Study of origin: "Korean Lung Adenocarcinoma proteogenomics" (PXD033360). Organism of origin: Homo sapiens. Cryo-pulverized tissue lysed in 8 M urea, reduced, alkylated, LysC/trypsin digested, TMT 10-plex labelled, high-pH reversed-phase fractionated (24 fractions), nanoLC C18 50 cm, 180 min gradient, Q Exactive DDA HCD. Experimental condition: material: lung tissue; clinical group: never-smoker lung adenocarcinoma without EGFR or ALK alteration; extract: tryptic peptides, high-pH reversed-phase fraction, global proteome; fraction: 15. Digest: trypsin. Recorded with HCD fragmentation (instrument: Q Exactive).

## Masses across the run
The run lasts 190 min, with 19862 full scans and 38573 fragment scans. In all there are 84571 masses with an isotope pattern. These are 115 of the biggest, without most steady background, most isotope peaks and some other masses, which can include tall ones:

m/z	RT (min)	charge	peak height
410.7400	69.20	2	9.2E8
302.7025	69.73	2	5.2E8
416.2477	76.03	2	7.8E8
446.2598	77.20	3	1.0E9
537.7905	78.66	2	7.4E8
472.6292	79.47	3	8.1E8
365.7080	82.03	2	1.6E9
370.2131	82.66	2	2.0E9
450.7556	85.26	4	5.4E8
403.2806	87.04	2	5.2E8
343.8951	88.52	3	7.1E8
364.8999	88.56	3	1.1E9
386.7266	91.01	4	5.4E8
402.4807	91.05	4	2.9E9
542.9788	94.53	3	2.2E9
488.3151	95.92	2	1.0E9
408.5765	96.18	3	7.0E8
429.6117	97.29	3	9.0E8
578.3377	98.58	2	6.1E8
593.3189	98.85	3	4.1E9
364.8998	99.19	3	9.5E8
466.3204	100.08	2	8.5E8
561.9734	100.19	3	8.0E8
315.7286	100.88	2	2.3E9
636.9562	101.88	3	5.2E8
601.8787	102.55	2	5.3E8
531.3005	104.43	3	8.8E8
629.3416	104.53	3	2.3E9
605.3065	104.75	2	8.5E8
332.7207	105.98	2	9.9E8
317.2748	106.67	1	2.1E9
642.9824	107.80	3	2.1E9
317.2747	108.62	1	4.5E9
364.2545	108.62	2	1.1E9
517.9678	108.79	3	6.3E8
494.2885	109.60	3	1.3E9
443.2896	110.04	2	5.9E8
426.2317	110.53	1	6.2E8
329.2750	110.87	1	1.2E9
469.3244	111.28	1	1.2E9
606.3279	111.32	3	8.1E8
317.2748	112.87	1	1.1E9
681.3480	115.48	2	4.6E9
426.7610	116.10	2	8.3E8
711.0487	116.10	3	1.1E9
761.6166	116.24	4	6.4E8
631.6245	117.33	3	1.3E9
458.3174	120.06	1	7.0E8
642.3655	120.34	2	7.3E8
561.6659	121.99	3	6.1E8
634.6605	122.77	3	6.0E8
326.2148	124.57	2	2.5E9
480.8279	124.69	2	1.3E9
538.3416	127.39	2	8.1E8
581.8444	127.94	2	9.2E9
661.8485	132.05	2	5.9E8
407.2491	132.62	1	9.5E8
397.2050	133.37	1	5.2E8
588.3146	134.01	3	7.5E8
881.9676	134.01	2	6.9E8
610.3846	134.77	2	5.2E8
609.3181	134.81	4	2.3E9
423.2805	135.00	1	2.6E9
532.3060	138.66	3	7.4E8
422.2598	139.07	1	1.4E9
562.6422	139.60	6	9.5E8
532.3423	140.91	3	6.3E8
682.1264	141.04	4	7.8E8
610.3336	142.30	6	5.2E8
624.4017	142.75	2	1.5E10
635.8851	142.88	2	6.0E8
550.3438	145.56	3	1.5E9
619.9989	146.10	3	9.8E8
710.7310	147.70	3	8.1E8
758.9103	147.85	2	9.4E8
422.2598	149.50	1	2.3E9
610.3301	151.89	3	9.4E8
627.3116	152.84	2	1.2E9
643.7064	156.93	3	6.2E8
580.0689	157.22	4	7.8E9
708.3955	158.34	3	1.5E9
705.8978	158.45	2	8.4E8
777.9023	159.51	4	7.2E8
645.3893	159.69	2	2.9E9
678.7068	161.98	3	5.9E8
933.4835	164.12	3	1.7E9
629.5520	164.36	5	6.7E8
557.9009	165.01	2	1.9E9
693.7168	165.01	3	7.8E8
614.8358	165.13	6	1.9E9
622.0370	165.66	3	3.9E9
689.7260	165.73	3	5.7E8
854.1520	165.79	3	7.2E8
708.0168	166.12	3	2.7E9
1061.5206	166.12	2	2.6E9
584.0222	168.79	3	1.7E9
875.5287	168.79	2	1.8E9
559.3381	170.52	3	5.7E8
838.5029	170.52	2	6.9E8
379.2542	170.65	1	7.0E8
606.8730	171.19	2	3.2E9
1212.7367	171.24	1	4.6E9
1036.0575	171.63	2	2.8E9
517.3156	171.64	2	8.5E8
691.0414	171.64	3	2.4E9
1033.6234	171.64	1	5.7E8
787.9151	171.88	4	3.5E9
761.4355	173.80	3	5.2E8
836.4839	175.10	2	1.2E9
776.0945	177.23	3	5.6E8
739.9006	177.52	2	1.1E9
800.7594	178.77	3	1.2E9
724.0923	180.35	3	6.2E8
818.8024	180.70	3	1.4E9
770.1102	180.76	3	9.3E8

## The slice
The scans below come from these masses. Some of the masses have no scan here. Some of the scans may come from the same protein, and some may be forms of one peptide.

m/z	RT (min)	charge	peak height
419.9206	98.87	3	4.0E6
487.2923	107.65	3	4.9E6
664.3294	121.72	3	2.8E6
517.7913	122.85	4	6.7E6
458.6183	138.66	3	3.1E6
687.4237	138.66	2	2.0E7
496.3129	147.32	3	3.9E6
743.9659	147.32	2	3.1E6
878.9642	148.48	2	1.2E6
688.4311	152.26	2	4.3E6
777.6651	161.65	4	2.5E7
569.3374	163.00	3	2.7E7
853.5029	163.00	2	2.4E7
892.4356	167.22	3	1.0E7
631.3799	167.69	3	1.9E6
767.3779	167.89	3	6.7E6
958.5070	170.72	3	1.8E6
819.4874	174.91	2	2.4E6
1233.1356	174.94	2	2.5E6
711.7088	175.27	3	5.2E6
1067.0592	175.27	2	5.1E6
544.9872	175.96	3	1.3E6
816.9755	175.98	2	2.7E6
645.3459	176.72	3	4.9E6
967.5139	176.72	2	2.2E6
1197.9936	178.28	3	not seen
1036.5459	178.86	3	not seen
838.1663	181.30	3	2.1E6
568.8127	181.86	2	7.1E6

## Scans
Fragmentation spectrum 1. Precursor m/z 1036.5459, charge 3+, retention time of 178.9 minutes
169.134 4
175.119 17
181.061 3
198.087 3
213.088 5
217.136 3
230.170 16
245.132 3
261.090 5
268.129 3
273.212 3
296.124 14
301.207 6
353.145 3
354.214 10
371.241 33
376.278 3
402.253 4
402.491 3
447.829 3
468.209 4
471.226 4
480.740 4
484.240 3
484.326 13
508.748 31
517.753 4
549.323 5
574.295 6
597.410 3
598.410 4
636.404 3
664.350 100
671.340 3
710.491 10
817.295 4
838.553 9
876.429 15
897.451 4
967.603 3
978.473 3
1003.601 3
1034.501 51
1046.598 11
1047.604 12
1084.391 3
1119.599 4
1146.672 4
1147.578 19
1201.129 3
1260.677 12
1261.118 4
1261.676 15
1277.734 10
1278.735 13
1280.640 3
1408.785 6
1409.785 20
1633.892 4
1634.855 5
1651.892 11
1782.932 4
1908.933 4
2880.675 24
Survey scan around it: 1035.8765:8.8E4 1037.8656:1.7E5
Putative IDs:
#1 (tmt)-ATFDPDTGLLMEIMNM(ox)NQQLLLPVR isolated at M+2 (confidence 0.40)
#2 (tmt)-ATFDPDTGLLMEIM(ox)NMNQQLLLPVR isolated at M+2 (confidence 0.35)
#3 (tmt)-ATFDPDTGLLM(ox)EIMNMNQQLLLPVR isolated at M+2 (confidence 0.10)
Peak assignments (best match): 664.350 -> b4 | 1034.501 -> b8 | 371.241 -> y3 | 1147.578 -> b9 | 175.119 -> y1 | 230.170 -> whole tag | 1261.676 -> b10 isotope | 876.429 -> b6 | 1278.735 -> y11-CH4SO isotope | 484.326 -> y4 | 1260.677 -> b10 | 710.491 -> y6 | 354.214 -> y3-NH3 | 1277.734 -> y11-CH4SO | 838.553 -> y7 | 301.207 -> b1 | 213.088 -> int(DP) | 261.090 -> int(ME) | 549.323 -> b3 | 402.253 -> b2 | 598.410 -> y5 isotope | 597.410 -> y5 | 273.212 -> a1 | 484.240 -> int(PDTGL) | 217.136 -> int(LM-CO) | 245.132 -> int(LM)

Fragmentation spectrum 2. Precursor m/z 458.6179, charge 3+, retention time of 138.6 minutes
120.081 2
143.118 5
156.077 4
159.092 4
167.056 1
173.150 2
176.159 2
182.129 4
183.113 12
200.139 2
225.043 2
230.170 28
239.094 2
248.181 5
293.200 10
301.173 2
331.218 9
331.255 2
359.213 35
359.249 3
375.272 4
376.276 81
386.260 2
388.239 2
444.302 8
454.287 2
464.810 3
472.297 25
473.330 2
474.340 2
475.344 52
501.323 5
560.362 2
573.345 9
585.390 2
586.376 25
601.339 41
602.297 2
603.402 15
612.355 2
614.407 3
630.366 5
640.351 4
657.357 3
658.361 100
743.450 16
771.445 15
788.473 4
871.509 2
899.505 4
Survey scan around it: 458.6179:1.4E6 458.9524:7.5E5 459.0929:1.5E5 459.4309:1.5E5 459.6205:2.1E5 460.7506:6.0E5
Putative IDs:
#1 (tmt)-ELEGLQVK(tmt) (confidence 0.99)
Peak assignments: 658.361 -> b4 | 376.276 -> y1 | 475.344 -> y2 | 601.339 -> b3 | 359.213 -> b1 | 230.170 -> whole tag | 472.297 -> b2 | 586.376 -> y3-NH3 | 743.450 -> a5 | 603.402 -> y3 | 771.445 -> b5 | 331.218 -> a1 | 573.345 -> a3 | 444.302 -> a2 | 630.366 -> a4 | 640.351 -> b4-H2O | 899.505 -> b6 | 359.249 -> y1-NH3 | 585.390 -> y3-H2O | 871.509 -> a6 | 454.287 -> b2-H2O

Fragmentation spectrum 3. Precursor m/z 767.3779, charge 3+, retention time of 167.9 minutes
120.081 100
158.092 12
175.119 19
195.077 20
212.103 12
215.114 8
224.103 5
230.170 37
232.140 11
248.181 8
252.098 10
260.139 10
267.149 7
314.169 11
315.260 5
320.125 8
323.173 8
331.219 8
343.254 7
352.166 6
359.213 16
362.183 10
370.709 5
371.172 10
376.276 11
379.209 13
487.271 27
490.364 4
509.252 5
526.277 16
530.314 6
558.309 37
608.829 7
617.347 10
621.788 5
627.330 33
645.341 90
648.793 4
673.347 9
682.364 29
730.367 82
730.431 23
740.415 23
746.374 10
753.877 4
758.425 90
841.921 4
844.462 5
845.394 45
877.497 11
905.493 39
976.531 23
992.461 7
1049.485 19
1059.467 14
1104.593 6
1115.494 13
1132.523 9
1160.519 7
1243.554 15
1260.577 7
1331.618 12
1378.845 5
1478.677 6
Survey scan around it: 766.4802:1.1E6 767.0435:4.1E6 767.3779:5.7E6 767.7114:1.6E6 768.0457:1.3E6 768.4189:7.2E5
Putative IDs:
#1 (tmt)-EQASLFAQM(ox)GFDGFFFGR (confidence 0.90)
Peak assignments: 120.081 -> imm(F) | 645.341 -> b4 | 758.425 -> b5 | 730.367 -> y6 | 845.394 -> y7 | 905.493 -> b6 | 230.170 -> whole tag | 558.309 -> b3 | 627.330 -> b4-H2O | 487.271 -> b2 | 730.431 -> a5 | 976.531 -> b7 | 740.415 -> b5-H2O | 1049.485 -> y9 | 175.119 -> y1 | 359.213 -> b1 | 526.277 -> y4 | 379.209 -> y3 | 1331.618 -> y12-CH4SO | 158.092 -> y1-NH3 | 877.497 -> a6 | 232.140 -> y2 | 362.183 -> y3-NH3 | 617.347 -> a4 | 673.347 -> y5 | 1132.523 -> y10-CH4SO | 320.125 -> int(GFD) | 215.114 -> y2-NH3 | 331.219 -> a1 | 992.461 -> y8 | 1260.577 -> y11-CH4SO | 530.314 -> a3 | 1104.593 -> b8 | 1478.677 -> y13-CH4SO | 352.166 -> int(GFF) | 509.252 -> y4-NH3

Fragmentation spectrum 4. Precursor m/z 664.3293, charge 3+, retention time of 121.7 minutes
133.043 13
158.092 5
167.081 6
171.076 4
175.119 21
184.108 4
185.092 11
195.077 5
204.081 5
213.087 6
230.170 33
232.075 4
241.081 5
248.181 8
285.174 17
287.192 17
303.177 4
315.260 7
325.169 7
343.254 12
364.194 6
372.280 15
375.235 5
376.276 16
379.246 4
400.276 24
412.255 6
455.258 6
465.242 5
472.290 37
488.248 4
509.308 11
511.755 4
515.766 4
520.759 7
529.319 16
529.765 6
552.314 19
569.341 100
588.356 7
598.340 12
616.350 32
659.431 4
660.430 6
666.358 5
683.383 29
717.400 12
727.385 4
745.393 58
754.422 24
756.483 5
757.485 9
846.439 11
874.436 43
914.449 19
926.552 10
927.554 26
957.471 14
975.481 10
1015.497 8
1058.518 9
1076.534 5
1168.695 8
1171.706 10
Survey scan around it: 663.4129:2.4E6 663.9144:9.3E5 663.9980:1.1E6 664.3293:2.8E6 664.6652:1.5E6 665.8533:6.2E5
Putative IDs:
#1 (tmt)-LEGSEETTC(cam)ANPPSLR isolated at M+1 (confidence 0.98)
Peak assignments: 569.341 -> y5 | 745.393 -> b5 | 874.436 -> b6 | 230.170 -> whole tag | 616.350 -> b4 | 683.383 -> y6 | 754.422 -> y7 | 175.119 -> y1 | 914.449 -> y8 | 552.314 -> y5-NH3 | 285.174 -> y5^2+ | 529.319 -> b3 | 957.471 -> b7-H2O | 133.043 -> imm(C(cam)) | 598.340 -> b4-H2O | 717.400 -> a5 | 343.254 -> b1 | 185.092 -> int(PS) | 846.439 -> a6 | 975.481 -> b7 | 1058.518 -> b8-H2O | 1015.497 -> y9 | 588.356 -> a4 | 315.260 -> a1 | 167.081 -> int(PS-H2O) | 455.258 -> y4-NH3 | 204.081 -> int(C(cam)A-CO) | 666.358 -> y6-NH3 | 158.092 -> y1-NH3 | 375.235 -> y3 | 1076.534 -> b8 | 232.075 -> int(C(cam)A) | 727.385 -> b5-H2O

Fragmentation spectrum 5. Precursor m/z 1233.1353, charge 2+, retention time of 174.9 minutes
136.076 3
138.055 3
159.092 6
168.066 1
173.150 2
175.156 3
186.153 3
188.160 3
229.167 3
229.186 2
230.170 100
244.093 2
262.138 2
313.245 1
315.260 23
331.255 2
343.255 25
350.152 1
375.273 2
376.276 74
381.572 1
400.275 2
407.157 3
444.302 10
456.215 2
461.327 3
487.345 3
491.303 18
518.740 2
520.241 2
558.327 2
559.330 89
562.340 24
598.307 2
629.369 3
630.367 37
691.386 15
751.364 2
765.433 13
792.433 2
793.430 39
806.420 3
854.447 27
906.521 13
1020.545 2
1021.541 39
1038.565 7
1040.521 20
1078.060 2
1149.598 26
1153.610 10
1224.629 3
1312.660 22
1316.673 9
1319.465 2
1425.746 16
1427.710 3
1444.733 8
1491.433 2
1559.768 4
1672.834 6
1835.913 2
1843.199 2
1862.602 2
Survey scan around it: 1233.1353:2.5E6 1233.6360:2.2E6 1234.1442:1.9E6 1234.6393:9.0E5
Putative IDs:
#1 (tmt)-ITDAYLDQYLWYEADK(tmt) (confidence 0.99)
Peak assignments: 230.170 -> whole tag | 559.330 -> b3 | 376.276 -> y1 | 793.430 -> b5 | 1021.541 -> b7 | 630.367 -> b4 | 854.447 -> y5 | 1149.598 -> b8 | 343.255 -> b1 | 562.340 -> y3 | 315.260 -> a1 | 1312.660 -> b9 | 1040.521 -> y6 | 491.303 -> y2 | 1425.746 -> b10 | 691.386 -> y4 | 765.433 -> a5 | 906.521 -> b6 | 1153.610 -> y7 | 444.302 -> b2 | 1316.673 -> y8 | 1444.733 -> y9 | 159.092 -> imm(W) | 1672.834 -> y11 | 1559.768 -> y10 | 1427.710 -> y9-NH3 | 136.076 -> imm(Y) | 1224.629 -> p-NH3^2+ | 407.157 -> int(DQY) | 1835.913 -> y12 | 244.093 -> int(DQ) | 520.241 -> int(YLDQ) | 350.152 -> int(WY)

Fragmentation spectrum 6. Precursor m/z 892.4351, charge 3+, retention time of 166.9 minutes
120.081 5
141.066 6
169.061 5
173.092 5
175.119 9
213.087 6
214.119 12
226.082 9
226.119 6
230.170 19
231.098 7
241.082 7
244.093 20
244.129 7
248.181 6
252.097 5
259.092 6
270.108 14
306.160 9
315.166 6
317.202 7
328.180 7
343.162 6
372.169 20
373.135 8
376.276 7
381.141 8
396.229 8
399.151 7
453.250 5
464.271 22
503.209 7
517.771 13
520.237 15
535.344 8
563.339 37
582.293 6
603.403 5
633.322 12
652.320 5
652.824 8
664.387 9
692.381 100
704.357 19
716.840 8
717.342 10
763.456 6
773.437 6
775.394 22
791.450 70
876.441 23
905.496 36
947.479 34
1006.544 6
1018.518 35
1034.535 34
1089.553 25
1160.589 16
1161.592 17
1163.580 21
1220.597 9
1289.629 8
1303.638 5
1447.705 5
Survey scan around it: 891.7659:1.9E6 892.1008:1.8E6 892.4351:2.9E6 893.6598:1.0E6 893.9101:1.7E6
Putative IDs:
#1 (tmt)-SFVEVNEEGTEAAAATAAIMM(ox)MR isolated at M+1 (confidence 0.45)
#2 (tmt)-SFVEVNEEGTEAAAATAAIM(ox)MMR isolated at M+1 (confidence 0.40)
Peak assignments (best match): 692.381 -> b4 | 791.450 -> b5 | 563.339 -> b3 | 905.496 -> b6 | 1018.518 -> y10-CH4SO | 1034.535 -> b7 | 947.479 -> y9-CH4SO | 1089.553 -> y11-CH4SO | 876.441 -> y8-CH4SO | 464.271 -> b2 | 775.394 -> y7-CH4SO | 1163.580 -> b8 | 244.093 -> int(NE) | 230.170 -> whole tag | 704.357 -> y6-CH4SO | 1161.592 -> y12-CH4SO isotope | 1160.589 -> y12-CH4SO | 520.237 -> y4-CH4SO | 214.119 -> int(VN) | 633.322 -> y5-CH4SO | 175.119 -> y1 | 226.082 -> int(NE-H2O) | 306.160 -> y2 | 1220.597 -> b9 | 664.387 -> a4 | 535.344 -> a3 | 1289.629 -> y13-CH4SO | 373.135 -> int(NEE) | 317.202 -> b1 | 241.082 -> int(EE-H2O) | 244.129 -> int(AAT) | 231.098 -> int(TE) | 1006.544 -> a7 | 773.437 -> b5-H2O | 315.166 -> int(AAAT) | 213.087 -> int(TE-H2O) | 259.092 -> int(EE) | 763.456 -> a5 | 343.162 -> int(EVN) | 226.119 -> int(AAT-H2O) | 173.092 -> int(AT) | 1447.705 -> y15-CH4SO | 1303.638 -> b10-H2O | 120.081 -> imm(F)

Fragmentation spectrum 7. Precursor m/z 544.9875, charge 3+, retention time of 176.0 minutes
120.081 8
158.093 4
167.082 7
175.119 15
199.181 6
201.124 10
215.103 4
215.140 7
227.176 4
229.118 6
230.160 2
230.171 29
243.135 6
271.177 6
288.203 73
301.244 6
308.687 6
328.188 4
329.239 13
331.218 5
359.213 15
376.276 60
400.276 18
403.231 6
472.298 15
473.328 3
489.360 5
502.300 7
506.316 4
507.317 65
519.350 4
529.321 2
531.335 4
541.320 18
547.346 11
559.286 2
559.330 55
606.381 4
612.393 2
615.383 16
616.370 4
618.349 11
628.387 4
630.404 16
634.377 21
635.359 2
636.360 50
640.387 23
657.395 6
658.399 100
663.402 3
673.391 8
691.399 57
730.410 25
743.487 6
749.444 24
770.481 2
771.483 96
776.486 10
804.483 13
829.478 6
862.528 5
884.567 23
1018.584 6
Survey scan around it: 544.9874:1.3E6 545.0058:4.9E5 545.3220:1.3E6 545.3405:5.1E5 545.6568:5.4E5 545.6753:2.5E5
Putative IDs:
#1 (tmt)-VAFSGLVDIVDIR (confidence 0.99)
Peak assignments: 288.203 -> y2 | 691.399 -> b5 | 230.171 -> whole tag | 730.410 -> y6 | 634.377 -> b4 | 400.276 -> b2 | 615.383 -> y5 | 175.119 -> y1 | 329.239 -> b1 | 804.483 -> b6 | 547.346 -> b3 | 776.486 -> a6 | 673.391 -> b5-H2O | 120.081 -> imm(F) | 502.300 -> y4 | 301.244 -> a1 | 403.231 -> y3 | 829.478 -> y7 | 1018.584 -> b8 | 271.177 -> y2-NH3 | 328.188 -> int(LVD) | 616.370 -> b4-H2O | 606.381 -> a4 | 158.093 -> y1-NH3 | 519.350 -> a3 | 663.402 -> a5

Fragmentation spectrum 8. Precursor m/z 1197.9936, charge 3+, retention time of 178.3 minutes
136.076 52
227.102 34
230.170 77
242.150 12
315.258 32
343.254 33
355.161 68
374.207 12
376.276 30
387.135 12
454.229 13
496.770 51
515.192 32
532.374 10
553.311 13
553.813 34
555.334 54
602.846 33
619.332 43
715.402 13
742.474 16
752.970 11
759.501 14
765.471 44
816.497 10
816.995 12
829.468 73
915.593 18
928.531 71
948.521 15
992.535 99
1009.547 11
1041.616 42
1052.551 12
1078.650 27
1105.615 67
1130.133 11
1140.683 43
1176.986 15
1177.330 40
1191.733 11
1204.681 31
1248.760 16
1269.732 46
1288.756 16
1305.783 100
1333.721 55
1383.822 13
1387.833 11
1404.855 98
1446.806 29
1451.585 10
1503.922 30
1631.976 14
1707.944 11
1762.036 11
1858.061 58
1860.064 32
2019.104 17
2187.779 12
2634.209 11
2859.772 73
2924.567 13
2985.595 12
Putative IDs:
#1 (tmt)-LM(ox)EPIYLVEIQC(cam)PEQVVGGIYGVLNRK(tmt) (confidence 0.99)
Peak assignments: 1305.783 -> y10 | 992.535 -> b6 | 1404.855 -> y11 | 230.170 -> whole tag | 829.468 -> b5 | 928.531 -> b6-CH4SO | 355.161 -> int(PEQ) | 1105.615 -> b7 | 1858.061 -> y15 | 1333.721 -> b9 | 555.334 -> b3-CH4SO | 136.076 -> imm(Y) | 1269.732 -> b9-CH4SO | 765.471 -> b5-CH4SO | 1140.683 -> b8-CH4SO | 619.332 -> b3 | 1041.616 -> b7-CH4SO | 227.102 -> int(EP) | 343.254 -> b1 | 315.258 -> a1 | 515.192 -> int(QC(cam)PE) | 1204.681 -> b8 | 376.276 -> y1 | 1503.922 -> y12 | 1446.806 -> b10 | 1078.650 -> y7 | 915.593 -> y6 | 1288.756 -> y10-NH3 | 1248.760 -> y9 | 742.474 -> y4-NH3 | 1631.976 -> y13 | 759.501 -> y4 | 454.229 -> int(PEQV) | 715.402 -> int(PIYLVE) | 816.995 -> y13^2+ isotope | 387.135 -> int(C(cam)PE) | 242.150 -> int(IQ) | 374.207 -> int(PIY) | 1009.547 -> y16^2+ | 1130.133 -> y18^2+ | 1387.833 -> y11-NH3 | 1191.733 -> y8 | 532.374 -> y2 | 816.497 -> y13^2+

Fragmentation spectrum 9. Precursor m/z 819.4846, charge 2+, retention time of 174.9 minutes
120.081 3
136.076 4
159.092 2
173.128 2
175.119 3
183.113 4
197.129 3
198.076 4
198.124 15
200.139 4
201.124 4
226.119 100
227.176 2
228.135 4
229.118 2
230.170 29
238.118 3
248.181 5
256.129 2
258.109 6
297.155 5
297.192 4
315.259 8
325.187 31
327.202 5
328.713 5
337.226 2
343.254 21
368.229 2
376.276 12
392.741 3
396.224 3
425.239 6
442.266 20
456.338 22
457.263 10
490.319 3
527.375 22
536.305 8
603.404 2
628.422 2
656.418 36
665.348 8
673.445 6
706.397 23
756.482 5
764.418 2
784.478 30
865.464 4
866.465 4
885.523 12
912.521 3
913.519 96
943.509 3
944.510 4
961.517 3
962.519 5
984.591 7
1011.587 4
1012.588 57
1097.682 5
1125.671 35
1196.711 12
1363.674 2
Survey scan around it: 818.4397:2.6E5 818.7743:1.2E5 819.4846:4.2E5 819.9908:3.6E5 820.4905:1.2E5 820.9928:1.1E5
Putative IDs:
#1 (tmt)-LLAEQEVLAPQVV (confidence 0.99)
Peak assignments: 226.119 -> int(PQ) | 913.519 -> b6 | 1012.588 -> b7 | 656.418 -> b4 | 1125.671 -> b8 | 325.187 -> int(PQV) | 784.478 -> b5 | 230.170 -> whole tag | 456.338 -> b2 | 527.375 -> b3 | 343.254 -> b1 | 442.266 -> y4 | 198.124 -> int(PQ-CO) | 1196.711 -> b9 | 885.523 -> a6 | 315.259 -> a1 | 984.591 -> a7 | 258.109 -> int(EQ) | 425.239 -> y4-NH3 | 327.202 -> y3-H2O | 1097.682 -> a8 | 756.482 -> a5 | 297.155 -> int(APQ) | 201.124 -> int(EV-CO) | 200.139 -> int(QV-CO) | 228.135 -> int(QV) | 396.224 -> int(APQV) | 628.422 -> a4 | 229.118 -> int(EV)

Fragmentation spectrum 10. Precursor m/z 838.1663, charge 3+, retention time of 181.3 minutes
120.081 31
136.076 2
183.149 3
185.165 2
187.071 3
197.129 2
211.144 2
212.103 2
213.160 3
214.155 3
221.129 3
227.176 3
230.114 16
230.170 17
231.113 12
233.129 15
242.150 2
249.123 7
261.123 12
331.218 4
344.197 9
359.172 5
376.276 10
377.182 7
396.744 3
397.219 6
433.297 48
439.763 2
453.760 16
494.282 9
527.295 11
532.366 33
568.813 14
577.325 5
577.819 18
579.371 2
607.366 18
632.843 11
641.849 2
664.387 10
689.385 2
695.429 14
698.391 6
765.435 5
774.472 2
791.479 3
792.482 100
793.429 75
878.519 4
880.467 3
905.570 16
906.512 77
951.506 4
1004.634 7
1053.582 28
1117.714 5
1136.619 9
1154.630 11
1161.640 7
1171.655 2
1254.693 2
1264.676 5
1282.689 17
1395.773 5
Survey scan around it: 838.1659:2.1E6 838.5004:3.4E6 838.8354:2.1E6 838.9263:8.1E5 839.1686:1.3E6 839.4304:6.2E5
Putative IDs:
#1 (tmt)-TYIGEIFTQILVLPYVGK(tmt) (confidence 0.99)
Peak assignments: 792.482 -> y5 | 906.512 -> b6 | 793.429 -> b5 | 433.297 -> y2 | 532.366 -> y3 | 120.081 -> imm(F) | 1053.582 -> b7 | 607.366 -> b3 | 230.170 -> whole tag | 1282.689 -> b9 | 905.570 -> y6 | 230.114 -> int(TQ) | 233.129 -> int(PY-CO) | 695.429 -> y4 | 231.113 -> int(FT-H2O) | 261.123 -> int(PY) | 1154.630 -> b8 | 376.276 -> y1 | 664.387 -> b4 | 1136.619 -> b8-H2O | 494.282 -> b2 | 1004.634 -> y7 | 249.123 -> int(FT) | 377.182 -> int(FTQ) | 765.435 -> a5 | 1395.773 -> b10 | 1264.676 -> b9-H2O | 1117.714 -> y8 | 359.172 -> int(FTQ-H2O) | 878.519 -> a6 | 331.218 -> b1 | 183.149 -> int(LP-CO) | 221.129 -> int(FT-CO) | 214.155 -> int(QI-CO) | 187.071 -> int(GE) | 227.176 -> int(IL) | 396.744 -> y5^2+ | 213.160 -> int(LV) | 211.144 -> int(LP) | 212.103 -> int(TQ-H2O) | 242.150 -> int(QI) | 1254.693 -> a9 | 136.076 -> imm(Y) | 185.165 -> int(LV-CO) | 579.371 -> a3

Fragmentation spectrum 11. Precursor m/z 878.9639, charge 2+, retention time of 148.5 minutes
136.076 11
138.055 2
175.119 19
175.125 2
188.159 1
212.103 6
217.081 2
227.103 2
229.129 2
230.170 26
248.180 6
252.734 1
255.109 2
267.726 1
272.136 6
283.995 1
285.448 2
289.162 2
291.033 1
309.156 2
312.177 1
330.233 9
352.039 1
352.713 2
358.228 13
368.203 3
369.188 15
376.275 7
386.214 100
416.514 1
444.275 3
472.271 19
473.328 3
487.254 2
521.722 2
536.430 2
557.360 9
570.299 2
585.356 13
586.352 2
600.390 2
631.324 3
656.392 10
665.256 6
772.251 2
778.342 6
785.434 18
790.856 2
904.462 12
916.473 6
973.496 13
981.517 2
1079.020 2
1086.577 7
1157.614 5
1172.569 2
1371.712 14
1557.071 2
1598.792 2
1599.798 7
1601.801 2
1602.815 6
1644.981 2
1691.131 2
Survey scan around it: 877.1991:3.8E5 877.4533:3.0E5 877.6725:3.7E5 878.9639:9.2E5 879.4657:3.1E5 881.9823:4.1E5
Putative IDs:
#1 (tmt)-QNLAEMGLAVDPNR (confidence 0.99)
Peak assignments: 386.214 -> y3 | 230.170 -> whole tag | 175.119 -> y1 | 472.271 -> b2 | 785.434 -> b5 | 369.188 -> y3-NH3 | 1371.712 -> b11 | 585.356 -> b3 | 358.228 -> b1 | 973.496 -> b7 | 656.392 -> b4 | 557.360 -> a3 | 330.233 -> a1 | 1086.577 -> b8 | 916.473 -> b6 | 272.136 -> y2-NH3 | 212.103 -> int(PN) | 1157.614 -> b9 | 368.203 -> y3-H2O | 444.275 -> a2 | 1172.569 -> y11 | 289.162 -> y2

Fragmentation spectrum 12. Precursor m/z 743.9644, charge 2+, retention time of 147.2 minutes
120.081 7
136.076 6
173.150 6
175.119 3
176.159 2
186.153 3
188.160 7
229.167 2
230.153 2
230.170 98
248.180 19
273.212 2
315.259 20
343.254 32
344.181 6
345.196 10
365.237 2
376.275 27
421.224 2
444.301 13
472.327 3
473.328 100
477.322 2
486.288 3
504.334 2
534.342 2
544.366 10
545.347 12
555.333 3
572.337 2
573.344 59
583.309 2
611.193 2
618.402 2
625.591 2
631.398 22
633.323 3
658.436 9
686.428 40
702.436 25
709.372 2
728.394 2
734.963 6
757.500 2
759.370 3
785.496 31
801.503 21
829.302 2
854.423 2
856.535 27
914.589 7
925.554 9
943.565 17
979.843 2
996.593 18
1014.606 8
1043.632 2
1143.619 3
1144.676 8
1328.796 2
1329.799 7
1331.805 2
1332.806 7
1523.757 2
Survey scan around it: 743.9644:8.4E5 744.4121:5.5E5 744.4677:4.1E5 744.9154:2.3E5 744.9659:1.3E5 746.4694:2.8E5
Putative IDs:
#1 (tmt)-LTEIVASAPK(tmt) (confidence 0.99)
Peak assignments: 473.328 -> y2 | 230.170 -> whole tag | 573.344 -> b3 | 686.428 -> b4 | 343.254 -> b1 | 785.496 -> b5 | 376.275 -> y1 | 856.535 -> b6 | 702.436 -> y5 | 631.398 -> y4 | 801.503 -> y6 | 315.259 -> a1 | 996.593 -> b8-H2O | 943.565 -> b7 | 444.301 -> b2 | 545.347 -> a3 | 544.366 -> y3 | 658.436 -> a4 | 925.554 -> b7-H2O | 1014.606 -> b8 | 1144.676 -> y9 | 914.589 -> y7 | 734.963 -> p-H2O^2+ | 344.181 -> int(TEI) | 555.333 -> b3-H2O | 1043.632 -> y8 | 757.500 -> a5

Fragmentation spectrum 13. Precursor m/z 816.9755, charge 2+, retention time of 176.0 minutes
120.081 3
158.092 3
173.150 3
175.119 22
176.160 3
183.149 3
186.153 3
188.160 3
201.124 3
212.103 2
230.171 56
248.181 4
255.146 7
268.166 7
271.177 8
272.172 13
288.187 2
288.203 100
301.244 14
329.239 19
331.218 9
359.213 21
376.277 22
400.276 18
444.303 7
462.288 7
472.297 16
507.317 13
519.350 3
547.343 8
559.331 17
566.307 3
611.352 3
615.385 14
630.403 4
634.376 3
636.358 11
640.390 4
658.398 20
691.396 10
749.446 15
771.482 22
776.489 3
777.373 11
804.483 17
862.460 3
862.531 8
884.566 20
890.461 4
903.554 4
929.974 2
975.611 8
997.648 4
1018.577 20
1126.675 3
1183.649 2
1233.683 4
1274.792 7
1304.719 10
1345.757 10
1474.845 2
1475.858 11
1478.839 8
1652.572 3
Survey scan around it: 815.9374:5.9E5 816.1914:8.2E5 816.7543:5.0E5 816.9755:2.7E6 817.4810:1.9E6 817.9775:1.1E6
The same neutral mass as scan 7, in a different charge state and at about the same time. The peaks in common include scan 7's b3, b4, b5, b6, b8, y1, y2 and y5.
Putative IDs:
#1 (tmt)-VAFSGLVDIVDIR (confidence 0.90)
Peak assignments: 288.203 -> y2 | 230.171 -> whole tag | 175.119 -> y1 | 1018.577 -> b8 | 329.239 -> b1 | 400.276 -> b2 | 804.483 -> b6 | 615.385 -> y5 | 301.244 -> a1 | 1345.757 -> b11 | 1304.719 -> y12 | 691.396 -> b5 | 547.343 -> b3 | 271.177 -> y2-NH3 | 1233.683 -> y11 | 903.554 -> b7 | 634.376 -> b4 | 158.092 -> y1-NH3 | 120.081 -> imm(F) | 519.350 -> a3 | 776.489 -> a6
Probable co-eluting peptide: (tmt)-ELSVLLLEMK(tmt)/2 at m/z 817.01, with 376.277 -> y1 | 472.297 -> b2 | 507.317 -> y2 | 559.331 -> b3 | 636.358 -> y3 | 658.398 -> b4 | 749.446 -> y4 | 771.482 -> b5 | 862.531 -> y5 | 884.566 -> b6 | 975.611 -> y6 | 997.648 -> b7 | 1274.792 -> y9

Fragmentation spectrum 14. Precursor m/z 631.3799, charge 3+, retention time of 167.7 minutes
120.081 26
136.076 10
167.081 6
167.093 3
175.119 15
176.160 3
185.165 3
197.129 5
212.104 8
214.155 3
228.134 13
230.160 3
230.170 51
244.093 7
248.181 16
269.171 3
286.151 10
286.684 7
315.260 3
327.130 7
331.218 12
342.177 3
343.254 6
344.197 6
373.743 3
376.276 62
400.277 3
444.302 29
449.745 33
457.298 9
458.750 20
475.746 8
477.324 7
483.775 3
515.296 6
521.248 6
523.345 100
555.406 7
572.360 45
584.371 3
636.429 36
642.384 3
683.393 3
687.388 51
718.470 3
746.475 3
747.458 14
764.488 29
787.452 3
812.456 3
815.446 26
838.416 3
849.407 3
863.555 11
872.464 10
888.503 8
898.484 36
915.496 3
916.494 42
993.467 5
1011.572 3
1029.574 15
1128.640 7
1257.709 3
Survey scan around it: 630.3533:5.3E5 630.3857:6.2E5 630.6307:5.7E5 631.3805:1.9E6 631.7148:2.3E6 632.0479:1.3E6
Putative IDs:
#1 (tmt)-TLQDQTLVQIFK(tmt) (confidence 0.99)
Peak assignments: 523.345 -> y2 | 376.276 -> y1 | 687.388 -> b4 | 230.170 -> whole tag | 572.360 -> b3 | 916.494 -> b6 | 636.429 -> y3 | 898.484 -> b6-H2O | 444.302 -> b2 | 764.488 -> y4 | 815.446 -> b5 | 120.081 -> imm(F) | 1029.574 -> b7 | 747.458 -> y4-NH3 | 228.134 -> int(VQ) | 331.218 -> b1 | 863.555 -> y5 | 888.503 -> a6 | 244.093 -> int(QD) | 1128.640 -> b8 | 787.452 -> a5 | 1011.572 -> b7-H2O | 746.475 -> y4-H2O

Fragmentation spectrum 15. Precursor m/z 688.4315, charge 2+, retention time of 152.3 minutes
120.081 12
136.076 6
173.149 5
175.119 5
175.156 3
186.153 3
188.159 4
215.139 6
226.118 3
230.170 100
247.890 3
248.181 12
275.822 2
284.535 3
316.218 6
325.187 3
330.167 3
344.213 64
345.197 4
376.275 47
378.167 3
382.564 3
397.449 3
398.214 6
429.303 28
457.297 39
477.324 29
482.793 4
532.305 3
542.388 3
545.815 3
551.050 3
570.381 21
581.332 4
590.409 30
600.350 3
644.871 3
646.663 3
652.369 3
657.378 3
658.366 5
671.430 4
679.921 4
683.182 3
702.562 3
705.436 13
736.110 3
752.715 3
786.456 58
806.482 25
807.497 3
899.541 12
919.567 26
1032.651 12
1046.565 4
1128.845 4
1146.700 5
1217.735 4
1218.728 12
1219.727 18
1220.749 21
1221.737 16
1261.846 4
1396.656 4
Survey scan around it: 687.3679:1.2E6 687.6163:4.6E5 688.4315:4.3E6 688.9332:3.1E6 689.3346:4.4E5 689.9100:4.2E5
Putative IDs:
#1 (tmt)-NILTDITK(tmt) (confidence 0.99)
Peak assignments: 230.170 -> whole tag | 344.213 -> b1 | 786.456 -> b5 | 376.275 -> y1 | 457.297 -> b2 | 590.409 -> y3 | 477.324 -> y2 | 429.303 -> a2 | 919.567 -> y6 | 806.482 -> y5 | 570.381 -> b3 | 705.436 -> y4 | 899.541 -> b6 | 1032.651 -> y7 | 316.218 -> a1 | 215.139 -> int(LT) | 679.921 -> p-NH3^2+ | 671.430 -> b4 | 542.388 -> a3 | 330.167 -> int(LTD)

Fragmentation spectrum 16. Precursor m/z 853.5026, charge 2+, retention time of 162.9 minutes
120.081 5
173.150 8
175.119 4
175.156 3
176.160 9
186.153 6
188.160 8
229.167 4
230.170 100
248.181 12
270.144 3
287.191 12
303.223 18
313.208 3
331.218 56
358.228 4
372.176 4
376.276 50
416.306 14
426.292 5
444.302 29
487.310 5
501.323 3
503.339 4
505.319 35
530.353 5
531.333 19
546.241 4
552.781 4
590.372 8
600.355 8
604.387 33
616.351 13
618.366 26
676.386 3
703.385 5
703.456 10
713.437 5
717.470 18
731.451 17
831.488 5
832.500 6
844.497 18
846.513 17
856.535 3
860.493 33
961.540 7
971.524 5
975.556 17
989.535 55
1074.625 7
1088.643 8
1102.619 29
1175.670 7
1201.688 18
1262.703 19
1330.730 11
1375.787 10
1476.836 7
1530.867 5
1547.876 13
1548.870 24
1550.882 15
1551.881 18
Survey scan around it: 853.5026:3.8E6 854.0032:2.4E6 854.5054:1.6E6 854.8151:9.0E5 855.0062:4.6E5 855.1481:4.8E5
Putative IDs:
#1 (tmt)-TISSLEEIVEK(tmt) (confidence 0.99)
Peak assignments: 230.170 -> whole tag | 331.218 -> b1 | 989.535 -> b7 | 376.276 -> y1 | 505.319 -> y2 | 604.387 -> y3 | 860.493 -> b6 | 444.302 -> b2 | 1102.619 -> b8 | 618.366 -> b4 | 531.333 -> b3 | 1262.703 -> y9 | 303.223 -> a1 | 1201.688 -> b9 | 844.497 -> p-H2O^2+ | 717.470 -> y4 | 975.556 -> y6 | 846.513 -> y5 | 731.451 -> b5 | 416.306 -> a2 | 1330.730 -> b10 | 703.456 -> a5 | 1375.787 -> y10 | 1088.643 -> y7 | 600.355 -> b4-H2O | 590.372 -> a4 | 961.540 -> a7 | 1074.625 -> a8 | 1175.670 -> y8 | 832.500 -> a6 | 713.437 -> b5-H2O | 426.292 -> b2-H2O | 487.310 -> y2-H2O | 971.524 -> b7-H2O | 503.339 -> a3 | 372.176 -> int(LEE)

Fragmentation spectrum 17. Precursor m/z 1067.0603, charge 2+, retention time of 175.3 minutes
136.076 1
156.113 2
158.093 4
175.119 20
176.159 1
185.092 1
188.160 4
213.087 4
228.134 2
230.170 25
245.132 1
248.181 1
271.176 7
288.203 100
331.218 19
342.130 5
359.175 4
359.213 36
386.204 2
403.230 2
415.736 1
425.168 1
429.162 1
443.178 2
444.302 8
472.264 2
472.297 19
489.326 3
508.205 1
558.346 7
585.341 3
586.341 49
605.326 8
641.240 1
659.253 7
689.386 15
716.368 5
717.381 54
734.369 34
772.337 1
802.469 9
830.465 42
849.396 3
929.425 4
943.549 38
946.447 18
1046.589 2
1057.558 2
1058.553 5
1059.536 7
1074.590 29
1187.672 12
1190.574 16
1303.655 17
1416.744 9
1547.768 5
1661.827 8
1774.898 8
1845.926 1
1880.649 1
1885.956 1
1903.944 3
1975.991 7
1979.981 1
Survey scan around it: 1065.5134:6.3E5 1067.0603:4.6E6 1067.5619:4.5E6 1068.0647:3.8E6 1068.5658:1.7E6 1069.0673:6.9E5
Putative IDs:
#1 (tmt)-ELNMIIMLPDETTDLR (confidence 0.99)
Peak assignments: 288.203 -> y2 | 717.381 -> b4 | 586.341 -> b3 | 830.465 -> b5 | 943.549 -> b6 | 359.213 -> b1 | 734.369 -> y6 | 1074.590 -> b7 | 230.170 -> whole tag | 175.119 -> y1 | 331.218 -> a1 | 472.297 -> b2 | 946.447 -> y8 | 1303.655 -> y11 | 1190.574 -> y10 | 689.386 -> a4 | 1187.672 -> b8 | 1416.744 -> y12 | 802.469 -> a5 | 605.326 -> y5 | 1774.898 -> y15 | 1661.827 -> y14 | 444.302 -> a2 | 271.176 -> y2-NH3 | 659.253 -> int(PDETTD) | 558.346 -> a3 | 1059.536 -> y9 | 1058.553 -> p-NH3^2+ | 342.130 -> int(PDE) | 158.093 -> y1-NH3 | 213.087 -> int(PD) | 359.175 -> int(LNM) | 929.425 -> y8-NH3 | 849.396 -> y7 | 1057.558 -> b7-NH3 | 386.204 -> y3-NH3 | 1046.589 -> a7 | 403.230 -> y3 | 228.134 -> int(LN) | 443.178 -> int(PDET) | 1845.926 -> b14 | 185.092 -> int(PD-CO) | 245.132 -> int(MI)

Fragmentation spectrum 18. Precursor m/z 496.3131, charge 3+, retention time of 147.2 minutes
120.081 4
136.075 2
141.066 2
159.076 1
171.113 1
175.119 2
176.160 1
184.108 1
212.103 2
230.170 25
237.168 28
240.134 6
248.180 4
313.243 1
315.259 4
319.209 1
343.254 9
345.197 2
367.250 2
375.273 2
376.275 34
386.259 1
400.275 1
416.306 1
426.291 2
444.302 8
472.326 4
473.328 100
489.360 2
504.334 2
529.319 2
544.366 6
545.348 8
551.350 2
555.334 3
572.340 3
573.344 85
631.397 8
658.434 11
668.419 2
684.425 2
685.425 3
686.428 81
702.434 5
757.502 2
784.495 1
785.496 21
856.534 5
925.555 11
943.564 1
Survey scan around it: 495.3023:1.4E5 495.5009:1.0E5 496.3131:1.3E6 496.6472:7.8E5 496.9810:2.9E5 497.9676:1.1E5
Same neutral mass as scan 12, at another charge and at about the same time. Shared peaks include that scan's b5, b6, b7, y1, y2, y3, y4 and y5.
Putative IDs:
#1 (tmt)-LTEIVASAPK(tmt) (confidence 0.99)
Peak assignments: 473.328 -> y2 | 573.344 -> b3 | 686.428 -> b4 | 376.275 -> y1 | 237.168 -> y2^2+ | 230.170 -> whole tag | 785.496 -> b5 | 658.434 -> a4 | 925.555 -> b7-H2O | 343.254 -> b1 | 631.397 -> y4 | 545.348 -> a3 | 444.302 -> b2 | 544.366 -> y3 | 702.434 -> y5 | 856.534 -> b6 | 315.259 -> a1 | 555.334 -> b3-H2O | 141.066 -> int(AS-H2O) | 757.502 -> a5 | 426.291 -> b2-H2O | 668.419 -> b4-H2O | 684.425 -> y5-H2O | 159.076 -> int(AS) | 943.564 -> b7 | 171.113 -> int(VA) | 416.306 -> a2

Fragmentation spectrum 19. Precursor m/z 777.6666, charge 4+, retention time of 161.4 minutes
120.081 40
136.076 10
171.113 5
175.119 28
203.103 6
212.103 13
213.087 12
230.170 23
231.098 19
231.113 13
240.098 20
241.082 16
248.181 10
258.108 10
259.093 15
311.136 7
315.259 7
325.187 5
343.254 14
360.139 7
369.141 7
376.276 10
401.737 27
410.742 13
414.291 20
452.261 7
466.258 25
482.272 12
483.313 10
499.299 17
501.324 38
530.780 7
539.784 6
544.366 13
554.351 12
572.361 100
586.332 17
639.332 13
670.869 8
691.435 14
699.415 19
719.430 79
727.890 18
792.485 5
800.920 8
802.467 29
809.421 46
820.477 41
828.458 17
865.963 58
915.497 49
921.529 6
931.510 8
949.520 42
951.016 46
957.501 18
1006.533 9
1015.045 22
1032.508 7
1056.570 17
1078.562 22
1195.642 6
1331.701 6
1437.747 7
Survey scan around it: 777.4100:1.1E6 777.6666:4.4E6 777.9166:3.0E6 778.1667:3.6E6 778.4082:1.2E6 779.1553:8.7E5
Putative IDs:
#1 (tmt)-LASAFTEEQAVLYNQRVEEISPNIR isolated at M+1 (confidence 0.99)
Peak assignments: 572.361 -> b4 | 719.430 -> b5 | 865.963 -> y14^2+ | 915.497 -> y15^2+ | 809.421 -> y13^2+ | 951.016 -> y16^2+ | 949.520 -> b7 | 820.477 -> b6 | 120.081 -> imm(F) | 501.324 -> b3 | 802.467 -> b6-H2O | 175.119 -> y1 | 230.170 -> whole tag | 1078.562 -> b8 | 1015.045 -> y17^2+ | 240.098 -> int(EQ-H2O) | 414.291 -> b2 | 699.415 -> y6 | 231.098 -> int(TE) | 727.890 -> y12^2+ | 957.501 -> y8 | 499.299 -> y4 | 828.458 -> y7 | 1056.570 -> y9 | 586.332 -> y5 | 241.082 -> int(EE-H2O) | 259.093 -> int(EE) | 691.435 -> a5 | 343.254 -> b1 | 212.103 -> int(PN) | 544.366 -> a4 | 482.272 -> y4-NH3 | 213.087 -> int(TE-H2O) | 554.351 -> b4-H2O | 258.108 -> int(EQ) | 136.076 -> imm(Y) | 483.313 -> b3-H2O | 1006.533 -> y17-NH3^2+ | 931.510 -> b7-H2O | 670.869 -> y11^2+ | 1437.747 -> y12-NH3 | 315.259 -> a1 | 360.139 -> int(TEE) | 1195.642 -> y10-NH3 | 203.103 -> int(TE-CO) | 921.529 -> a7 | 792.485 -> a6 | 325.187 -> int(PNI) | 171.113 -> int(AV)

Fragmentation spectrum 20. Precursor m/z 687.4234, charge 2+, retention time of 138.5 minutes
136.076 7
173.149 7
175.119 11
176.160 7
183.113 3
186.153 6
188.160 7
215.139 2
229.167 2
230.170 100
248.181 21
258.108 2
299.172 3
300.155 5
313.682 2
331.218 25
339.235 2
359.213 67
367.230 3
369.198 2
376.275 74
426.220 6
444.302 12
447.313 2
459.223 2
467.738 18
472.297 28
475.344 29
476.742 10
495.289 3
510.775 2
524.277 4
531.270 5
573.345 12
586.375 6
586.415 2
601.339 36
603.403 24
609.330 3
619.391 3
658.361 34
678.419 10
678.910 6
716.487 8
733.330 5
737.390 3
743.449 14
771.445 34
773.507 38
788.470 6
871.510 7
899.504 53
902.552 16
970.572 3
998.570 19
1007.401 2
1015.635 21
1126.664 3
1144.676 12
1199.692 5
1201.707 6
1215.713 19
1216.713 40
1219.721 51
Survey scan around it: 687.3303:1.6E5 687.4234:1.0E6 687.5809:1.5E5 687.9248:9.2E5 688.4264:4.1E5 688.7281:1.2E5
Same neutral mass as scan 2, at another charge and at about the same time. The peaks in common include that scan's b2, b3, b4, b5, b6, y1, y2 and y3.
Putative IDs:
#1 (tmt)-ELEGLQVK(tmt) (confidence 0.99)
Peak assignments: 230.170 -> whole tag | 376.275 -> y1 | 359.213 -> b1 | 899.504 -> b6 | 773.507 -> y5 | 601.339 -> b3 | 658.361 -> b4 | 771.445 -> b5 | 475.344 -> y2 | 472.297 -> b2 | 331.218 -> a1 | 603.403 -> y3 | 1015.635 -> y7 | 998.570 -> b7 | 902.552 -> y6 | 743.449 -> a5 | 444.302 -> a2 | 573.345 -> a3 | 678.419 -> p-H2O^2+ | 716.487 -> y4 | 871.510 -> a6 | 678.910 -> p-NH3^2+ | 586.375 -> y3-NH3 | 300.155 -> int(LEG) | 970.572 -> a7 | 299.172 -> int(GLQ)

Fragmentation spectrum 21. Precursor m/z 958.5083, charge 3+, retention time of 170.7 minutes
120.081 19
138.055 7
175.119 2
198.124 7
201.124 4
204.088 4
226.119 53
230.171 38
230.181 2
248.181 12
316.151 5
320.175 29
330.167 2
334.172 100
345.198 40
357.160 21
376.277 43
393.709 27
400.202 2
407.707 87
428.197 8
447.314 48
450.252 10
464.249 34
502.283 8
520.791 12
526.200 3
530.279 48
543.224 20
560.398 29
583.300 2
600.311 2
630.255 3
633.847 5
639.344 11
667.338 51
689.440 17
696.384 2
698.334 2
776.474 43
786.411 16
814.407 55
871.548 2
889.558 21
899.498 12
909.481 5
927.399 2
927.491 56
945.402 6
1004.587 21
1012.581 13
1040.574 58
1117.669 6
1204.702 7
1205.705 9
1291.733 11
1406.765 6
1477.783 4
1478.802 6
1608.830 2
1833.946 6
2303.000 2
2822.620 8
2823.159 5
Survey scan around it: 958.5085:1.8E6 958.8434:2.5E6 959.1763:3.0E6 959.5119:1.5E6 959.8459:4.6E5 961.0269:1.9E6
Putative IDs:
#1 (tmt)-N(deam)GQHFIIPQMADSSLDLSELAK(tmt) (confidence 0.98)
Peak assignments: 334.172 -> b4^2+ | 407.707 -> b5^2+ | 1040.574 -> b7 | 927.491 -> b6 | 814.407 -> b5 | 226.119 -> int(PQ) | 667.338 -> b4 | 530.279 -> b3 | 447.314 -> y2 | 776.474 -> y5 | 376.277 -> y1 | 345.198 -> b1 | 230.171 -> whole tag | 464.249 -> b6^2+ | 560.398 -> y3 | 889.558 -> y6 | 357.160 -> int(PQM) | 1004.587 -> y7 | 543.224 -> int(PQMAD) | 120.081 -> imm(F) | 689.440 -> y4 | 786.411 -> a5 | 1012.581 -> a7 | 520.791 -> b7^2+ | 899.498 -> a6 | 1291.733 -> y10 | 639.344 -> a4 | 1205.705 -> y9 isotope | 502.283 -> a3 | 428.197 -> int(PQMA) | 1204.702 -> y9 | 198.124 -> int(PQ-CO) | 1833.946 -> y15 | 1117.669 -> y8 | 1406.765 -> y11 | 909.481 -> b6-H2O | 316.151 -> int(SLD) | 201.124 -> int(SL) | 630.255 -> int(PQMADS) | 871.548 -> y6-H2O | 330.167 -> int(LSE) | 1608.830 -> y13

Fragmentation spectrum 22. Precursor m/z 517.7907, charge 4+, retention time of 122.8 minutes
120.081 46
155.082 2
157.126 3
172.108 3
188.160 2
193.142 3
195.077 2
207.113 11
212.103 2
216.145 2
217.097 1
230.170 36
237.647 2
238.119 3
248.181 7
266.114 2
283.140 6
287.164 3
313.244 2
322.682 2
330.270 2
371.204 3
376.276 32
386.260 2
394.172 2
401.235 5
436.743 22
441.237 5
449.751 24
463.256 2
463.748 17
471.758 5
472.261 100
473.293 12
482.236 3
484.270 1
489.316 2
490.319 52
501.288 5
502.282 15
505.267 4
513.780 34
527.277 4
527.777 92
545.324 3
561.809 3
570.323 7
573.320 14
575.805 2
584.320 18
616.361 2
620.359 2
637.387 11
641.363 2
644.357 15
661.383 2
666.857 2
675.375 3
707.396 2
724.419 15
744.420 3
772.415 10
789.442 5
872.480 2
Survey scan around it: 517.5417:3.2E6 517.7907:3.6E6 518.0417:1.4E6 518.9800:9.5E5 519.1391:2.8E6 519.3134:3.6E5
Putative IDs:
#1 (tmt)-GNTAAQM(ox)AQILSFNK(tmt) (confidence 0.90)
Peak assignments: 490.319 -> y2 | 120.081 -> imm(F) | 230.170 -> whole tag | 376.276 -> y1 | 724.419 -> y4 | 644.357 -> b5 | 502.282 -> b3 | 573.320 -> b4 | 473.293 -> y2-NH3 | 637.387 -> y3 | 772.415 -> b6 | 401.235 -> b2 | 545.324 -> a4 | 744.420 -> a6 | 707.396 -> y4-NH3 | 620.359 -> y3-NH3 | 616.361 -> a5 | 484.270 -> b3-H2O

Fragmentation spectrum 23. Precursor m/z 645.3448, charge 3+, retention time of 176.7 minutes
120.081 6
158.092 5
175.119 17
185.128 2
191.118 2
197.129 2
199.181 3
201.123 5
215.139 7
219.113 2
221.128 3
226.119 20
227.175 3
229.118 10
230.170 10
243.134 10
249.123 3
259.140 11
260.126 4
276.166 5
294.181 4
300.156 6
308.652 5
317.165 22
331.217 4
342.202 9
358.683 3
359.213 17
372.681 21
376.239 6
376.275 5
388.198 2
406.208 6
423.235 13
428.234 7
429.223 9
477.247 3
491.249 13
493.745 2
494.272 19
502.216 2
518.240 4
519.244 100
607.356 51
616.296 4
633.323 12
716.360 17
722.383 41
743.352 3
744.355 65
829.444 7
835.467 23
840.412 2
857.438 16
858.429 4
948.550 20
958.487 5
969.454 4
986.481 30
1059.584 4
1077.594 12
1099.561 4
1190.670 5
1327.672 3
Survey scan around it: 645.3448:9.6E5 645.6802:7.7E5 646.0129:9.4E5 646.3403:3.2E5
Putative IDs:
#1 (tmt)-EC(cam)PQLELLDLAFTR (confidence 0.99)
Peak assignments: 519.244 -> b2 | 744.355 -> b4 | 607.356 -> y5 | 722.383 -> y6 | 986.481 -> b6 | 835.467 -> y7 | 226.119 -> int(PQ) | 948.550 -> y8 | 494.272 -> y4 | 359.213 -> b1 | 716.360 -> a4 | 175.119 -> y1 | 857.438 -> b5 | 423.235 -> y3 | 491.249 -> a2 | 1077.594 -> y9 | 259.140 -> y2-NH3 | 229.118 -> int(LD) | 230.170 -> whole tag | 243.134 -> int(LE) | 342.202 -> int(LLD) | 829.444 -> a5 | 215.139 -> int(LE-CO) | 120.081 -> imm(F) | 406.208 -> y3-NH3 | 300.156 -> int(DLA) | 201.123 -> int(LD-CO) | 158.092 -> y1-NH3 | 276.166 -> y2 | 958.487 -> a6 | 1190.670 -> y10 | 1059.584 -> y9-H2O | 969.454 -> b6-NH3 | 331.217 -> a1 | 1099.561 -> b7 | 616.296 -> b3 | 199.181 -> int(LL-CO) | 227.175 -> int(LL) | 477.247 -> y4-NH3 | 249.123 -> int(FT) | 1327.672 -> b9 | 221.128 -> int(FT-CO) | 191.118 -> int(AF-CO) | 840.412 -> b5-NH3 | 219.113 -> int(AF) | 185.128 -> int(LA)

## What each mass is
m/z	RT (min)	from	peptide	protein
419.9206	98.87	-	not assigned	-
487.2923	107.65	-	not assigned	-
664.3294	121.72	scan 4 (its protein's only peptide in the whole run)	(tmt)-LEGSEETTC(cam)ANPPSLR isolated at M+1	CD180 (rests on one peptide)
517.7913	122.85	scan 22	(tmt)-GNTAAQM(ox)AQILSFNK(tmt)	SERPINB6
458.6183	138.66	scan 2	(tmt)-ELEGLQVK(tmt)	TXLNA
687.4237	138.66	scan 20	(tmt)-ELEGLQVK(tmt)	TXLNA
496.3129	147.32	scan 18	(tmt)-LTEIVASAPK(tmt)	NEMF
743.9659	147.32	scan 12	(tmt)-LTEIVASAPK(tmt)	NEMF
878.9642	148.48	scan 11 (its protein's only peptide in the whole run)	(tmt)-QNLAEMGLAVDPNR	NOP16 (rests on one peptide)
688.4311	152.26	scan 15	(tmt)-NILTDITK(tmt)	EEF2
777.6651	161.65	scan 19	(tmt)-LASAFTEEQAVLYNQRVEEISPNIR isolated at M+1	SRP68
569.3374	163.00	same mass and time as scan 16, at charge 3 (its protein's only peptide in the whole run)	(tmt)-TISSLEEIVEK(tmt)	TMEM192 (rests on one peptide)
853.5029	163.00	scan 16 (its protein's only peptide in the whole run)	(tmt)-TISSLEEIVEK(tmt)	TMEM192 (rests on one peptide)
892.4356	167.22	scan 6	(tmt)-SFVEVNEEGTEAAAATAAIMM(ox)MR isolated at M+1 (site uncertain)	SERPINB6
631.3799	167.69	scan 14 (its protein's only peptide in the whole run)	(tmt)-TLQDQTLVQIFK(tmt)	PHF3 (rests on one peptide)
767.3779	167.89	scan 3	(tmt)-EQASLFAQM(ox)GFDGFFFGR	MAN2B1
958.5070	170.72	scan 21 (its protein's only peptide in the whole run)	(tmt)-N(deam)GQHFIIPQMADSSLDLSELAK(tmt)	GIT2 (rests on one peptide)
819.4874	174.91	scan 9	(tmt)-LLAEQEVLAPQVV	MAN2B1
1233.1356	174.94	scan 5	(tmt)-ITDAYLDQYLWYEADK(tmt)	PRPF8
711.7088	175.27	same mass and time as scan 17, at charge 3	(tmt)-ELNMIIMLPDETTDLR	SERPINB6
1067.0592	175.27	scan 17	(tmt)-ELNMIIMLPDETTDLR	SERPINB6
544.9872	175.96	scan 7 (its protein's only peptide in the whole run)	(tmt)-VAFSGLVDIVDIR	ACOT4 (rests on one peptide)
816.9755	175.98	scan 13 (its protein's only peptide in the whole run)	(tmt)-VAFSGLVDIVDIR	ACOT4 (rests on one peptide)
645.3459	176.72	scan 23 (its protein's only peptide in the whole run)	(tmt)-EC(cam)PQLELLDLAFTR	CD180 (rests on one peptide)
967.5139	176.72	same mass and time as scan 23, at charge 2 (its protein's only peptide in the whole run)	(tmt)-EC(cam)PQLELLDLAFTR	CD180 (rests on one peptide)
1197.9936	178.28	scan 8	(tmt)-LM(ox)EPIYLVEIQC(cam)PEQVVGGIYGVLNRK(tmt)	EEF2
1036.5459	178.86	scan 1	(tmt)-ATFDPDTGLLMEIMNM(ox)NQQLLLPVR isolated at M+2 (site uncertain)	MAN2B1
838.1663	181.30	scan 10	(tmt)-TYIGEIFTQILVLPYVGK(tmt)	SERPINB6
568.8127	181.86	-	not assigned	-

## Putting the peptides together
- Scans 1, 3 and 9: 3 peptides of Lysosomal alpha-mannosidase (MAN2B1, O00754). These scans cover residues 203-220, 614-638 and 858-870 of its 1011 residues.
- Scans 4 and 23: 2 peptides of CD180 antigen (CD180, Q99467). These scans cover residues 418-431 and 599-614 of its 661 residues.
- Scans 6, 10, 17 and 22: 4 peptides of Serpin B6 (SERPINB6, P35237). These scans cover residues 47-61, 209-242 and 319-341 of its 376 residues.
- Scans 8 and 15: 2 peptides of Elongation factor 2 (EEF2, P13639). These scans cover residues 660-667 and 740-766 of its 858 residues.